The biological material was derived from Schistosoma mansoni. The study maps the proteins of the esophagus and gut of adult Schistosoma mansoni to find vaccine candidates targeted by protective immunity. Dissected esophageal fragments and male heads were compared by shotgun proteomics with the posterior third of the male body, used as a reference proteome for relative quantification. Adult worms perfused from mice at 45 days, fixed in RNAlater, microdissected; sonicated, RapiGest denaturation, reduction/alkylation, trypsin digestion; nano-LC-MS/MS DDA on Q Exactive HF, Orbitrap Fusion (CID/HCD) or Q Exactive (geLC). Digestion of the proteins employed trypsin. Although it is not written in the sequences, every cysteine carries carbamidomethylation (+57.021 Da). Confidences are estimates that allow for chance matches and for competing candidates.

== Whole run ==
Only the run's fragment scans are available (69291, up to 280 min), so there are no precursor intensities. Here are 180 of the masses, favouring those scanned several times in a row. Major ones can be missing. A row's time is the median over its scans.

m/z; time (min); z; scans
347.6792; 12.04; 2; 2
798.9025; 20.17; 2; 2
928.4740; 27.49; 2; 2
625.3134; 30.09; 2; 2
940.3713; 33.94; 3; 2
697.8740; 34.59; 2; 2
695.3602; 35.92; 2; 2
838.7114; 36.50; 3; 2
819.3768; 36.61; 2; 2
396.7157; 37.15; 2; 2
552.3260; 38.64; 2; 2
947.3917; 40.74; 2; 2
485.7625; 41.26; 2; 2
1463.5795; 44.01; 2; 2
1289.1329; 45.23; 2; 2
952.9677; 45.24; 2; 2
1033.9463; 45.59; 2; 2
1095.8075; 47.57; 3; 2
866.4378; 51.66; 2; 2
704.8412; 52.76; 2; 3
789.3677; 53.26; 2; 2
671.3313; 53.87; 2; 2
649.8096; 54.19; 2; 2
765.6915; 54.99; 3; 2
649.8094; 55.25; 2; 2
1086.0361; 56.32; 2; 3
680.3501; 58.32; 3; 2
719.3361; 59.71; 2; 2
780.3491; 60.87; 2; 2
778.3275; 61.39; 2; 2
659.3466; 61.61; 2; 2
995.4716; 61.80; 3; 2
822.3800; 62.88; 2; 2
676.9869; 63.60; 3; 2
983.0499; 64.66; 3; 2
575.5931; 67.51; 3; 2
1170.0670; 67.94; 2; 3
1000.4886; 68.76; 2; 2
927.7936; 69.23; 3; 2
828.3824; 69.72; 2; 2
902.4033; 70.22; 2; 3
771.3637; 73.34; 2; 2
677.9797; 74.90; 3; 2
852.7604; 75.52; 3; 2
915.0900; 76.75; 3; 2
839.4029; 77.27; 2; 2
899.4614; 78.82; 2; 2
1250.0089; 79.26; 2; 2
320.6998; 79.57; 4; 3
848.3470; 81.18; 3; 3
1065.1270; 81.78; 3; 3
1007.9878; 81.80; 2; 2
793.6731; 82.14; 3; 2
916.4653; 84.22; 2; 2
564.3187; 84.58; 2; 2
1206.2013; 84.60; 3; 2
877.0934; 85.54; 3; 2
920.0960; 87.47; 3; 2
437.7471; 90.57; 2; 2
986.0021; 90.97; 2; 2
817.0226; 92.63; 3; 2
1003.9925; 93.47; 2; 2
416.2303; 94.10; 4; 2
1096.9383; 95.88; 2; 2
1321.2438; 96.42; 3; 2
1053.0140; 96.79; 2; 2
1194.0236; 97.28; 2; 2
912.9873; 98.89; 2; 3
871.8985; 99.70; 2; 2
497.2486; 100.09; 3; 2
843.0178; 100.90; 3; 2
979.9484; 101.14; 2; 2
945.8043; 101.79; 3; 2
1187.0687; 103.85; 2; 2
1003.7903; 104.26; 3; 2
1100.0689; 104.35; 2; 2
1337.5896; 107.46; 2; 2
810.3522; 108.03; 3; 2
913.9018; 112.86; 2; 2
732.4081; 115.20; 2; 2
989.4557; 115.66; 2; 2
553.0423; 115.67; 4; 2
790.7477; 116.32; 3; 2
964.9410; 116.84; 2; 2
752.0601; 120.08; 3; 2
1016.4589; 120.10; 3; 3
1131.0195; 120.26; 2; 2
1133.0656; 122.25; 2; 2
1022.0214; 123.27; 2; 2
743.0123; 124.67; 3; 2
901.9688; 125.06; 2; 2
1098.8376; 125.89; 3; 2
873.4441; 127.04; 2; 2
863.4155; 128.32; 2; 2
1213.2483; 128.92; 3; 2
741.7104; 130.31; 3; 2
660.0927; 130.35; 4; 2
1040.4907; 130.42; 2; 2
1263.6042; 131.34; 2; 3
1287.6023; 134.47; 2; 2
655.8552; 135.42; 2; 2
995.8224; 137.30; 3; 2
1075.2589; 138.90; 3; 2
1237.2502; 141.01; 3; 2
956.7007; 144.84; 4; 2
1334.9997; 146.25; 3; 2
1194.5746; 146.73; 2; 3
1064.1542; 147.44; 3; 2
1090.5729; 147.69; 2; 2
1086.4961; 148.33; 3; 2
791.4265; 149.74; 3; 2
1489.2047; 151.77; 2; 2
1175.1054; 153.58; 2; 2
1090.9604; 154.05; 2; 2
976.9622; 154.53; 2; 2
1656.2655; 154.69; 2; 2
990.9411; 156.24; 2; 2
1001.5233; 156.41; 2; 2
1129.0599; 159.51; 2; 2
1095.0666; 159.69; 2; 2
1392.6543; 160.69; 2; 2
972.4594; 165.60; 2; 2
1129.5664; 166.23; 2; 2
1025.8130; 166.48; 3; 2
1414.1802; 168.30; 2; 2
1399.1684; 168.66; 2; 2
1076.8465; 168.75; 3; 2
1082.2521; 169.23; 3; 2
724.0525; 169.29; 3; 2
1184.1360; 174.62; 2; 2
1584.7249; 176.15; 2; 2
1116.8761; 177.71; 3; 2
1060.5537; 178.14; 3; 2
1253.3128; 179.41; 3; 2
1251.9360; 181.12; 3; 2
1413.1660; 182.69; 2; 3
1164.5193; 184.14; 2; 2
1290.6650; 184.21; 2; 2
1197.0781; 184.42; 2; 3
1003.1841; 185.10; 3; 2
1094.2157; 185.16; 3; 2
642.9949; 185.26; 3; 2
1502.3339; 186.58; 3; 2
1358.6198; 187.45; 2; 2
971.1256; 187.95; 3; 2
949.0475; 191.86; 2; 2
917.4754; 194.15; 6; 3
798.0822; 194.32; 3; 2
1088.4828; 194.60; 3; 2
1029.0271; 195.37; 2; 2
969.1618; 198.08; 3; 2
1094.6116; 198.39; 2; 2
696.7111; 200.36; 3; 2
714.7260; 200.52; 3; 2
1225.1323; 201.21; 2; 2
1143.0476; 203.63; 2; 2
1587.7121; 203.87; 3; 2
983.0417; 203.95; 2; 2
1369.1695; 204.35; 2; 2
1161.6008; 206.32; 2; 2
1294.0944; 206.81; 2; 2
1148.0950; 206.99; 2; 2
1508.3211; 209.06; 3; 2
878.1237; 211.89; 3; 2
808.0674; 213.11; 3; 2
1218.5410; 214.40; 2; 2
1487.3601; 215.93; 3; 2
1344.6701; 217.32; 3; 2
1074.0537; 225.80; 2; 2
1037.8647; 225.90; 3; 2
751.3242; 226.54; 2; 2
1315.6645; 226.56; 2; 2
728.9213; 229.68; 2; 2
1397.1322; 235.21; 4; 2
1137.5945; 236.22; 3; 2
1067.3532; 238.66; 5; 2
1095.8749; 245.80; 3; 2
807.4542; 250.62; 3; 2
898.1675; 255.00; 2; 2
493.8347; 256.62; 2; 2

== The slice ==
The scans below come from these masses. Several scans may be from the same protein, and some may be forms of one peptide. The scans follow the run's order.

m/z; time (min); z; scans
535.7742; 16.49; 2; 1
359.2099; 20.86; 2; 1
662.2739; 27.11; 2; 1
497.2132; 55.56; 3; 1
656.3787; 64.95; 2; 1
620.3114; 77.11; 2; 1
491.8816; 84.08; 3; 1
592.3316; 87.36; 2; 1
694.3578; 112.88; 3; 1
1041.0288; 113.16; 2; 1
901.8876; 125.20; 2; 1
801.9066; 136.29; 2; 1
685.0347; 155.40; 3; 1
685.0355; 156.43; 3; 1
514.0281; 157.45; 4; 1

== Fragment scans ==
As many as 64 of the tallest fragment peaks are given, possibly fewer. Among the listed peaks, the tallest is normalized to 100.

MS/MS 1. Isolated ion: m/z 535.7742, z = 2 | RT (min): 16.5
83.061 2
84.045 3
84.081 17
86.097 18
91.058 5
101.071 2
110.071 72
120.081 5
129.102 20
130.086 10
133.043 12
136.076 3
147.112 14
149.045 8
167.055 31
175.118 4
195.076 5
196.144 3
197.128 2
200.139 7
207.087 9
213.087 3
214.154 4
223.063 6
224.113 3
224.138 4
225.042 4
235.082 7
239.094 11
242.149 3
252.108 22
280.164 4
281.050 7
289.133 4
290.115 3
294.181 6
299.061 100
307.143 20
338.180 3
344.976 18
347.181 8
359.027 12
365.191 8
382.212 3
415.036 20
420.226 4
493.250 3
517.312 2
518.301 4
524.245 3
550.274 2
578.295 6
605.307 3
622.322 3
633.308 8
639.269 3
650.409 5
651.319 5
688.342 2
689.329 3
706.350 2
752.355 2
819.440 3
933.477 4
Call: HNIQGTLCK (0.99)
From: Putative placenta-specificprotein 8 protein (C15 protein) (Onzin) (G4VTB5)
Peak identities:
mz,ion
147.112,y1
307.143,y2
420.226,y3
578.295,y5
706.350,y6
819.440,y7
933.477,y8
252.108,b2
365.191,b3
493.250,b4
550.274,b5
651.319,b6
129.102,y1-H2O
130.086,y1-NH3
289.133,y2-H2O
290.115,y2-NH3
688.342,y6-H2O
689.329,y6-NH3
235.082,b2-NH3
347.181,b3-H2O
633.308,b6-H2O
224.113,a2
84.045,immonium Q-NH3
84.081,immonium K-NH3
86.097,immonium L/I
101.071,immonium Q
110.071,immonium H
133.043,immonium C(cam)

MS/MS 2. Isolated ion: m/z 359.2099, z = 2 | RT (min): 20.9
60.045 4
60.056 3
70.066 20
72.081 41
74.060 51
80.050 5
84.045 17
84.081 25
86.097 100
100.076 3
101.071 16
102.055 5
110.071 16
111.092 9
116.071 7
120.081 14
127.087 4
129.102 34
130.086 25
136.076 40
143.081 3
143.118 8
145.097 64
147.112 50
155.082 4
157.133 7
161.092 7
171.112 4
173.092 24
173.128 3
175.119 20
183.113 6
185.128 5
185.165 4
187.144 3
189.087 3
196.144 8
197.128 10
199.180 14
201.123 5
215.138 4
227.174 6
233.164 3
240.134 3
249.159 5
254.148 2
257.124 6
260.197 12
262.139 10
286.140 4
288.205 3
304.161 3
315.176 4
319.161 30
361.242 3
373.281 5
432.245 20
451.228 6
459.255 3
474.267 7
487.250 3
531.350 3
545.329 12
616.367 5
Call: TALLGDK (0.99)
From: NADH dehydrogenase [ubiquinone] 1 beta subcomplex subunit 6 (G4VSL8)
Peak identities:
mz,ion
147.112,y1
262.139,y2
319.161,y3
432.245,y4
545.329,y5
616.367,y6
173.092,b2
129.102,y1-H2O
130.086,y1-NH3
155.082,b2-H2O
74.060,a1
145.097,a2
143.118,LG-CO internal
157.133,AL-CO internal
171.112,LG internal
185.128,AL internal
199.180,LL-CO internal
227.174,LL internal
286.140,LGD internal
84.081,immonium K-NH3
86.097,immonium L/I

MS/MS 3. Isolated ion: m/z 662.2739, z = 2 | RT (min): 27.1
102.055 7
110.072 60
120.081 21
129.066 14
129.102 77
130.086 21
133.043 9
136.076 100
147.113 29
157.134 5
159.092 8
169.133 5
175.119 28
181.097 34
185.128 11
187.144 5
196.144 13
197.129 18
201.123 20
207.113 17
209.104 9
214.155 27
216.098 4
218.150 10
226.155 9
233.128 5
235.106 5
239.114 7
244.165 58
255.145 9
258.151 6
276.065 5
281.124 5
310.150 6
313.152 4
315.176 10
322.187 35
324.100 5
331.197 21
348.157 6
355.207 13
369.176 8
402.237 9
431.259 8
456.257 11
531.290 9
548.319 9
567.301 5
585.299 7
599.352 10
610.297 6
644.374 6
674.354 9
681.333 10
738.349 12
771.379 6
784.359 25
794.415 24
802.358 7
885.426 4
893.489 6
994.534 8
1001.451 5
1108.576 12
Call: YCDNWETHAK (0.99)
From: NADH dehydrogenase [ubiquinone] 1 beta subcomplex subunit 6 (G4VSL8)
Peak identities:
mz,ion
147.113,y1
218.150,y2
355.207,y3
456.257,y4
585.299,y5
771.379,y6
885.426,y7
324.100,b2
129.102,y1-H2O
130.086,y1-NH3
201.123,y2-NH3
310.150,THA internal
102.055,immonium E
110.072,immonium H
133.043,immonium C(cam)
136.076,immonium Y
159.092,immonium W
Likely co-fragmented peptide: SKNTVLATGGYGR (2+), giving y1 175.119, y6 610.297, y7 681.333, y8 794.415, y9 893.489, y10 994.534, y11 1108.576

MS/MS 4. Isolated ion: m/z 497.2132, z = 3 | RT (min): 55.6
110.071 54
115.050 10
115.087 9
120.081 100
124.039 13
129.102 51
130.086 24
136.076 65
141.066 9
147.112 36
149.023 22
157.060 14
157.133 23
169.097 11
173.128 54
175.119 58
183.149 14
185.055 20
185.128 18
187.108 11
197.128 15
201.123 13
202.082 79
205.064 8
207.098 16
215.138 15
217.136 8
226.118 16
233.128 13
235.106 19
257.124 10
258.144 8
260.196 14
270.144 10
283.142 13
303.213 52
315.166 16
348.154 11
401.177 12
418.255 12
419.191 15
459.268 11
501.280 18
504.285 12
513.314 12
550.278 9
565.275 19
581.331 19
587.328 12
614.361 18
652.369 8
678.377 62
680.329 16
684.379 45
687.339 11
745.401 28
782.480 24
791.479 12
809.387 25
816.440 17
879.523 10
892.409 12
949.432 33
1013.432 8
Call: VDDFGM(+15.99)EDFDKR (0.90)
From: NADH dehydrogenase [ubiquinone] 1 beta subcomplex subunit 6 (G4VSL8)
Peak identities:
mz,ion
175.119,y1
303.213,y2
680.329,y5
1013.432,y8
892.409,y7-CH4SO
949.432,y8-CH4SO
187.108,a2
120.081,immonium F

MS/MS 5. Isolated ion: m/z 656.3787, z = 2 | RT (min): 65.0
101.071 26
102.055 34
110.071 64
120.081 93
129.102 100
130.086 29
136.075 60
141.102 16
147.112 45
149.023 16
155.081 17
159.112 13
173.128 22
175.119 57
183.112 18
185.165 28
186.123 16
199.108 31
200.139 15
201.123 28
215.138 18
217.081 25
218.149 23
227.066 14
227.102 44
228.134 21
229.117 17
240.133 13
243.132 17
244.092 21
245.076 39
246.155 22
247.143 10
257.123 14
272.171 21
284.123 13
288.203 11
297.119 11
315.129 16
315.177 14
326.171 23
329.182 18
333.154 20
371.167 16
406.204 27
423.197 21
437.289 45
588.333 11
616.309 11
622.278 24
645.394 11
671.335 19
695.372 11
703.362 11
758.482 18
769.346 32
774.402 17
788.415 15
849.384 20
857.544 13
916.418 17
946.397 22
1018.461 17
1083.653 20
Call: IDPEVLEIQKK (0.90)
From: NADH dehydrogenase [ubiquinone] 1 beta subcomplex subunit 6 (G4VSL8)
Peak identities:
mz,ion
147.112,y1
645.394,y5
758.482,y6
857.544,y7
1083.653,y9
229.117,b2
326.171,b3
129.102,y1-H2O
130.086,y1-NH3
201.123,a2
101.071,immonium Q
102.055,immonium E

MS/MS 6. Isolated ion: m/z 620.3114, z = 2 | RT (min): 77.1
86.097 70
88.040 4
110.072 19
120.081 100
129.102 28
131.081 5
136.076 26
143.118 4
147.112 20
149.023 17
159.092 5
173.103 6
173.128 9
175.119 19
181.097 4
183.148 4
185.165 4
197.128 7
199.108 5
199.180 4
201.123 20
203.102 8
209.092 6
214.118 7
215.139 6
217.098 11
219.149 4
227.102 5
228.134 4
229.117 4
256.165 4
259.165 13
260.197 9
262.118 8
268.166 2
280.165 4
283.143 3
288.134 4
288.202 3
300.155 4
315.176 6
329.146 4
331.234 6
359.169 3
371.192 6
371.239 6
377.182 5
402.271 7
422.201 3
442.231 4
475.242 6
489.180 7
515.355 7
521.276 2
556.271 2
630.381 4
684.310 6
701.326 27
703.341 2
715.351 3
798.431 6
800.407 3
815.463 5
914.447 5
Call: EPVNVPEWNR (0.90)
From: NADH dehydrogenase [ubiquinone] 1 beta subcomplex subunit 6 (G4VSL8)
Peak identities:
mz,ion
175.119,y1
475.242,y3
701.326,y5
800.407,y6
914.447,y7
227.102,b2
684.310,y5-NH3
209.092,b2-H2O
422.201,b4-H2O
521.276,b5-H2O
199.108,a2
159.092,immonium W

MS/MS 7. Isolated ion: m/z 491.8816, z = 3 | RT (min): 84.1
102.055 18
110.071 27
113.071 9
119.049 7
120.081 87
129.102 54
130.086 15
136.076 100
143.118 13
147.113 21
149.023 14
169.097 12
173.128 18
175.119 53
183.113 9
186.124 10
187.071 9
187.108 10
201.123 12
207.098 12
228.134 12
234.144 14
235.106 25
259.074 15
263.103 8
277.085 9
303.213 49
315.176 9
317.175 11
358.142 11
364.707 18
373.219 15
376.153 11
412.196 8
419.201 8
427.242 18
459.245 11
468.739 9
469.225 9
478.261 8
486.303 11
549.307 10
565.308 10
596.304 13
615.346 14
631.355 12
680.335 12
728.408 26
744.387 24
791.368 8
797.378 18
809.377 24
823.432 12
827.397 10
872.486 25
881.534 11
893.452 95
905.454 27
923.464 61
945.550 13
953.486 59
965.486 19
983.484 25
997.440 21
Against scan 4, the neutral mass is about 15.99 Da lighter. The peaks in common include scan 4's y1, y2 and y5. Moved by the same mass: scan 4's y8 to 997.440.
Call: VDDFGMEDFDKR (0.99)
From: NADH dehydrogenase [ubiquinone] 1 beta subcomplex subunit 6 (G4VSL8)
Peak identities:
mz,ion
175.119,y1
303.213,y2
565.308,y4
680.335,y5
809.377,y6
997.440,y8
791.368,y6-H2O
187.108,a2
102.055,immonium E
120.081,immonium F

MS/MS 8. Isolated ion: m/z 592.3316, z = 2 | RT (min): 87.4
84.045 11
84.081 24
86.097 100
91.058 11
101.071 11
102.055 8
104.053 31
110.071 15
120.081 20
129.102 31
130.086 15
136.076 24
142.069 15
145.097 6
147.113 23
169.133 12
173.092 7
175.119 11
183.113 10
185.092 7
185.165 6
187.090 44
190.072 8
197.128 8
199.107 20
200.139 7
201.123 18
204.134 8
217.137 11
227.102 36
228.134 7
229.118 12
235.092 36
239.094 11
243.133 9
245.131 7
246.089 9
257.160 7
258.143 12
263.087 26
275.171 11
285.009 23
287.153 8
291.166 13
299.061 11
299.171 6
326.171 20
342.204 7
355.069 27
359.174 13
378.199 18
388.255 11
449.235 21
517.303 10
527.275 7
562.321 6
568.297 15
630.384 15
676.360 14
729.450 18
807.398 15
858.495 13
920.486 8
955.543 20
Relative to scan 5, the neutral mass is about 128.09 Da lighter. Shared peaks include that scan's b2, b3 and y1. Shifted by that mass: that scan's y5 to 517.303 (y4 here), y6 to 630.384 (y5 here), y7 to 729.450 (y6 here), y9 to 955.543 (y8 here).
Call: IDPEVLEIQK (0.99)
From: NADH dehydrogenase [ubiquinone] 1 beta subcomplex subunit 6 (G4VSL8)
Peak identities:
mz,ion
147.113,y1
275.171,y2
388.255,y3
517.303,y4
630.384,y5
729.450,y6
858.495,y7
955.543,y8
229.118,b2
326.171,b3
129.102,y1-H2O
130.086,y1-NH3
257.160,y2-H2O
258.143,y2-NH3
527.275,y9-NH3^2+
201.123,a2
342.204,EVL internal
568.297,PEVLE internal
84.045,immonium E-H2O
84.081,immonium K-NH3
86.097,immonium L/I
101.071,immonium Q
102.055,immonium E
Likely co-fragmented peptide: MMLMNIASSGK (2+), giving y2 204.134, b2 263.087, y3 291.166, y4 378.199, y5 449.235, y6 562.321, y7 676.360, y8 807.398, y9 920.486

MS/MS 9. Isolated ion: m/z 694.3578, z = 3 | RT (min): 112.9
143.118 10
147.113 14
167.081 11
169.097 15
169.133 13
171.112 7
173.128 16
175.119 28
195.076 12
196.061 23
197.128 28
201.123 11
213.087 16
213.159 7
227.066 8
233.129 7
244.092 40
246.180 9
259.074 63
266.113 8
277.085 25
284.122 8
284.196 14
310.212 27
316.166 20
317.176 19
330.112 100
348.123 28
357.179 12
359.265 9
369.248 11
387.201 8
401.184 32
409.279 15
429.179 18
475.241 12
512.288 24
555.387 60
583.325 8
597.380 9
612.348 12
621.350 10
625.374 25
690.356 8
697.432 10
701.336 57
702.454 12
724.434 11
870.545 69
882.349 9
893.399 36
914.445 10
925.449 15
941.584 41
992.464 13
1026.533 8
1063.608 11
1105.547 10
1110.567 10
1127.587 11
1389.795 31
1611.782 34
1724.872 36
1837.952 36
Relative to scan 6, this peptide measures about 841.44 Da heavier. The peaks in common include that scan's y1, y3, y5 and y7.
Call: DQLLSEREPVNVPEWNR (0.90)
From: NADH dehydrogenase [ubiquinone] 1 beta subcomplex subunit 6 (G4VSL8)
Peak identities:
mz,ion
175.119,y1
475.241,y3
701.336,y5
914.445,y7
1110.567,y9
1611.782,y13
1724.872,y14
1837.952,y15
244.092,b2
357.179,b3
227.066,b2-NH3

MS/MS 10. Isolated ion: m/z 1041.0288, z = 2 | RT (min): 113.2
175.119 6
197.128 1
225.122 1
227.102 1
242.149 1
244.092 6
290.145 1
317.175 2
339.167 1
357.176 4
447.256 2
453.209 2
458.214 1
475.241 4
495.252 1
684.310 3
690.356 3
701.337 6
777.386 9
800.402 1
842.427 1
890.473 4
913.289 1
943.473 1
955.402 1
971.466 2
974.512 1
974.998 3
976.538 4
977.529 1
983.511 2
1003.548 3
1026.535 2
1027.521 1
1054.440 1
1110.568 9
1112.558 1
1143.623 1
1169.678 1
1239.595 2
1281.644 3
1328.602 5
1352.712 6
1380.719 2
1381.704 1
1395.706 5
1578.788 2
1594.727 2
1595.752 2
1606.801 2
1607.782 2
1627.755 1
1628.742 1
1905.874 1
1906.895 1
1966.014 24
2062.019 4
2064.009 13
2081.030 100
Same neutral mass as scan 9, at another charge and at about the same time. Recurring here: scan 9's b2, b3, y1, y3, y5 and y9.
Call: DQLLSEREPVNVPEWNR (0.99)
From: NADH dehydrogenase [ubiquinone] 1 beta subcomplex subunit 6 (G4VSL8)
Peak identities:
mz,ion
175.119,y1
475.241,y3
701.337,y5
800.402,y6
1110.568,y9
1239.595,y10
1395.706,y11
1966.014,y16
983.511,y16^2+
244.092,b2
357.176,b3
842.427,b7
971.466,b8
1281.644,b11
1380.719,b12
1606.801,b14
458.214,y3-NH3
684.310,y5-NH3
974.512,y16-H2O^2+
974.998,y16-NH3^2+
339.167,b3-H2O
1352.712,a12
2081.030,parent

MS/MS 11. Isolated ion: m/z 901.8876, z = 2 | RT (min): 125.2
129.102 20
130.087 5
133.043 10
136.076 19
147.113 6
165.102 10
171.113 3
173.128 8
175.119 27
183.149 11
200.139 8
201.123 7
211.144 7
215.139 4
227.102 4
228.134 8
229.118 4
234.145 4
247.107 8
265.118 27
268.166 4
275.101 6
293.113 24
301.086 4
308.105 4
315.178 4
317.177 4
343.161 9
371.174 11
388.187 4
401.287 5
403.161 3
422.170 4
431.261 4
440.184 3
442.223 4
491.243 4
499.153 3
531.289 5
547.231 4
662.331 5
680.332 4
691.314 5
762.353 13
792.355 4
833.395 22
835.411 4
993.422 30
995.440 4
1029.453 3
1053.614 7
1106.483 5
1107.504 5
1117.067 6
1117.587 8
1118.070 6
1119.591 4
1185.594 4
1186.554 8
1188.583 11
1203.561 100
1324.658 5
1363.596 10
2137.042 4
Call: EYFCPLCAACQLDR (0.99)
From: Putative placenta-specificprotein 8 protein (C15 protein) (Onzin) (G4VTB5)
Peak identities:
mz,ion
175.119,y1
531.289,y4
691.314,y5
762.353,y6
833.395,y7
993.422,y8
1203.561,y10
1363.596,y11
293.113,b2
440.184,b3
275.101,b2-H2O
422.170,b3-H2O
265.118,a2
183.149,PL-CO internal
201.123,LD-CO internal
211.144,PL internal
229.118,LD internal
308.105,FC internal
371.174,CPL internal
133.043,immonium C(cam)
136.076,immonium Y

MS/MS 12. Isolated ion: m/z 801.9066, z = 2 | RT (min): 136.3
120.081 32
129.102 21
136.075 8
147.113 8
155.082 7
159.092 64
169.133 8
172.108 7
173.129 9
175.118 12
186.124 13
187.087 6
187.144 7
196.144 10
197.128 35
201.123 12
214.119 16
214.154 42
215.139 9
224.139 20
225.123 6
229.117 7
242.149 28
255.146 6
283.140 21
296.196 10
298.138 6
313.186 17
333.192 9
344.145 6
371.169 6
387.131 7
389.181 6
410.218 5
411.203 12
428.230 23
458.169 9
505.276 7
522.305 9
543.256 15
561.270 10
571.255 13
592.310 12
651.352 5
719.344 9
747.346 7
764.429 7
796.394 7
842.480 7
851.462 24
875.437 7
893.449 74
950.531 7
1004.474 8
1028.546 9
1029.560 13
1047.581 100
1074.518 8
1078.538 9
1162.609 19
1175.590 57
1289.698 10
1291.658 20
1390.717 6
Call: QLWPGQPGFSTAWK (0.99)
From: NADH dehydrogenase [ubiquinone] 1 beta subcomplex subunit 6 (G4VSL8)
Peak identities:
mz,ion
147.113,y1
333.192,y2
505.276,y4
592.310,y5
796.394,y7
893.449,y8
1078.538,y10
1175.590,y11
242.149,b2
428.230,b3
129.102,y1-H2O
875.437,y8-H2O
1004.474,y9-NH3
224.139,b2-H2O
225.123,b2-NH3
410.218,b3-H2O
411.203,b3-NH3
214.154,a2
155.082,PG internal
283.140,PGQ internal
389.181,PGFS internal
561.270,PGFSTA internal
120.081,immonium F
159.092,immonium W

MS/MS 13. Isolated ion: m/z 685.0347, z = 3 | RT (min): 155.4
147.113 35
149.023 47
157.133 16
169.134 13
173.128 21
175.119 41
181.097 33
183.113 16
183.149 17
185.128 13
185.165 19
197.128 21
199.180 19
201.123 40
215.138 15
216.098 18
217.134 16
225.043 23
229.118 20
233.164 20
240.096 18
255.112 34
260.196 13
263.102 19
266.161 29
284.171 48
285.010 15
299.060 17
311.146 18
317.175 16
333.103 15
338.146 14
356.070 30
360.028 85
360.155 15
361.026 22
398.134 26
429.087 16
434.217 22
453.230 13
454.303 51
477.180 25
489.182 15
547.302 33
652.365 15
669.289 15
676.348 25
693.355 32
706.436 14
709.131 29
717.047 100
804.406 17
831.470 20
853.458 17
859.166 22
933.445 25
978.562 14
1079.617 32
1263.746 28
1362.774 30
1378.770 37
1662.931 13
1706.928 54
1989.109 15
Call: M(+15.99)PFDALTNLVRPIIGDHK (0.60)
From: NADH dehydrogenase [ubiquinone] 1 beta subcomplex subunit 6 (G4VSL8), if the peptide is right
Peak identities:
mz,ion
147.113,y1
284.171,y2
1362.774,y12
831.470,y15^2+
266.161,y2-H2O
181.097,b2-CH4SO
489.182,b4-H2O

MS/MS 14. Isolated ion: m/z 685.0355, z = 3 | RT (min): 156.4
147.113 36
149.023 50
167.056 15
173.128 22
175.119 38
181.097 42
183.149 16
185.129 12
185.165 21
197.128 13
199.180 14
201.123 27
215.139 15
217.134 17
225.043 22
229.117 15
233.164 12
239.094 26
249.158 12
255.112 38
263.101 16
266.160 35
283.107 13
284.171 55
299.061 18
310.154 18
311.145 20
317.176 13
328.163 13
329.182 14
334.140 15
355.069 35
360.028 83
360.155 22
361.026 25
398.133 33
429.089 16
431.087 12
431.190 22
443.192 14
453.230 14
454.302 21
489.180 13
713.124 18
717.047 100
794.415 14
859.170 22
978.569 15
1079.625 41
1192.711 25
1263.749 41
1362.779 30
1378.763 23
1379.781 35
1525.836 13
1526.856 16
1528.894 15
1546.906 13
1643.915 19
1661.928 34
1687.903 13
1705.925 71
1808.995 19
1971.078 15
Call: M(+15.99)PFDALTNLVRPIIGDHK (0.90)
From: NADH dehydrogenase [ubiquinone] 1 beta subcomplex subunit 6 (G4VSL8)
Peak identities:
mz,ion
147.113,y1
284.171,y2
1362.779,y12
1546.906,y14
1661.928,y15
1808.995,y16
266.160,y2-H2O
1528.894,y14-H2O
1643.915,y15-H2O
181.097,b2-CH4SO
328.163,b3-CH4SO
443.192,b4-CH4SO
489.180,b4-H2O
1705.925,b16-CH4SO

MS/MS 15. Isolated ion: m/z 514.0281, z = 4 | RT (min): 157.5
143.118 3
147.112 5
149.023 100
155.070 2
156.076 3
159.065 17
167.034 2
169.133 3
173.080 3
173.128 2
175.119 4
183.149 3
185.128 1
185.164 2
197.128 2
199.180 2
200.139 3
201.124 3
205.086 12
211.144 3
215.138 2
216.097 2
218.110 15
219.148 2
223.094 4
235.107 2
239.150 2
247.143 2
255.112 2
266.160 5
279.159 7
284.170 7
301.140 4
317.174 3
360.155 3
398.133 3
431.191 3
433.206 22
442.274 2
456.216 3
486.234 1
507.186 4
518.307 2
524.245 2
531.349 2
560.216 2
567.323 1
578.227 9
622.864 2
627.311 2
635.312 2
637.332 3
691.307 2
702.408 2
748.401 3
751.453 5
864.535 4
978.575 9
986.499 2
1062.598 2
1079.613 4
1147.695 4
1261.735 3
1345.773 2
Call: M(+15.99)PFDALTNLVRPIIGDHK (0.90)
From: NADH dehydrogenase [ubiquinone] 1 beta subcomplex subunit 6 (G4VSL8)
Peak identities:
mz,ion
147.112,y1
284.170,y2
456.216,y4
1147.695,y10
1261.735,y11
507.186,b4
578.227,b5
691.307,b6
266.160,y2-H2O
622.864,y11-NH3^2+
1345.773,y12-NH3
560.216,b5-H2O
627.311,b6-CH4SO

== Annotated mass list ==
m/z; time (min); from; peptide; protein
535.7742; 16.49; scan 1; HNIQGTLCK; Putative placenta-specificprotein 8 protein (C15 protein) (Onzin) (G4VTB5)
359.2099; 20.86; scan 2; TALLGDK; NADH dehydrogenase [ubiquinone] 1 beta subcomplex subunit 6 (G4VSL8)
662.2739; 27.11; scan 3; YCDNWETHAK; NADH dehydrogenase [ubiquinone] 1 beta subcomplex subunit 6 (G4VSL8)
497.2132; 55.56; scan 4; VDDFGM(+15.99)EDFDKR; NADH dehydrogenase [ubiquinone] 1 beta subcomplex subunit 6 (G4VSL8)
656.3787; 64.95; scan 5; IDPEVLEIQKK; NADH dehydrogenase [ubiquinone] 1 beta subcomplex subunit 6 (G4VSL8)
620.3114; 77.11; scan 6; EPVNVPEWNR; NADH dehydrogenase [ubiquinone] 1 beta subcomplex subunit 6 (G4VSL8)
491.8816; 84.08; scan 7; VDDFGMEDFDKR; NADH dehydrogenase [ubiquinone] 1 beta subcomplex subunit 6 (G4VSL8)
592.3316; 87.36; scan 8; IDPEVLEIQK; NADH dehydrogenase [ubiquinone] 1 beta subcomplex subunit 6 (G4VSL8)
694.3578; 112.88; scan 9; DQLLSEREPVNVPEWNR; NADH dehydrogenase [ubiquinone] 1 beta subcomplex subunit 6 (G4VSL8)
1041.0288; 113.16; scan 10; DQLLSEREPVNVPEWNR; NADH dehydrogenase [ubiquinone] 1 beta subcomplex subunit 6 (G4VSL8)
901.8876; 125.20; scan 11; EYFCPLCAACQLDR; Putative placenta-specificprotein 8 protein (C15 protein) (Onzin) (G4VTB5)
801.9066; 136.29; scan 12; QLWPGQPGFSTAWK; NADH dehydrogenase [ubiquinone] 1 beta subcomplex subunit 6 (G4VSL8)
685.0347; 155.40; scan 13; M(+15.99)PFDALTNLVRPIIGDHK (uncertain); NADH dehydrogenase [ubiquinone] 1 beta subcomplex subunit 6 (G4VSL8), if the peptide is right
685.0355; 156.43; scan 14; M(+15.99)PFDALTNLVRPIIGDHK; NADH dehydrogenase [ubiquinone] 1 beta subcomplex subunit 6 (G4VSL8)
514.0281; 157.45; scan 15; M(+15.99)PFDALTNLVRPIIGDHK; NADH dehydrogenase [ubiquinone] 1 beta subcomplex subunit 6 (G4VSL8)

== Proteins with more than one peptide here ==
- Scans 1 and 11: 2 peptides of Putative placenta-specificprotein 8 protein (C15 protein) (Onzin) (G4VTB5). These scans cover residues 74-82 and 87-100 of its 114 residues.
- Scans 2, 3, 4, 5, 6, 7, 8, 9, 10, 12, 14 and 15: 9 peptides of NADH dehydrogenase [ubiquinone] 1 beta subcomplex subunit 6 (G4VSL8). These scans cover residues 12-22, 73-89, 99-116, 143-152 and 162-194 of its 200 residues. Scan 13 may belong here too.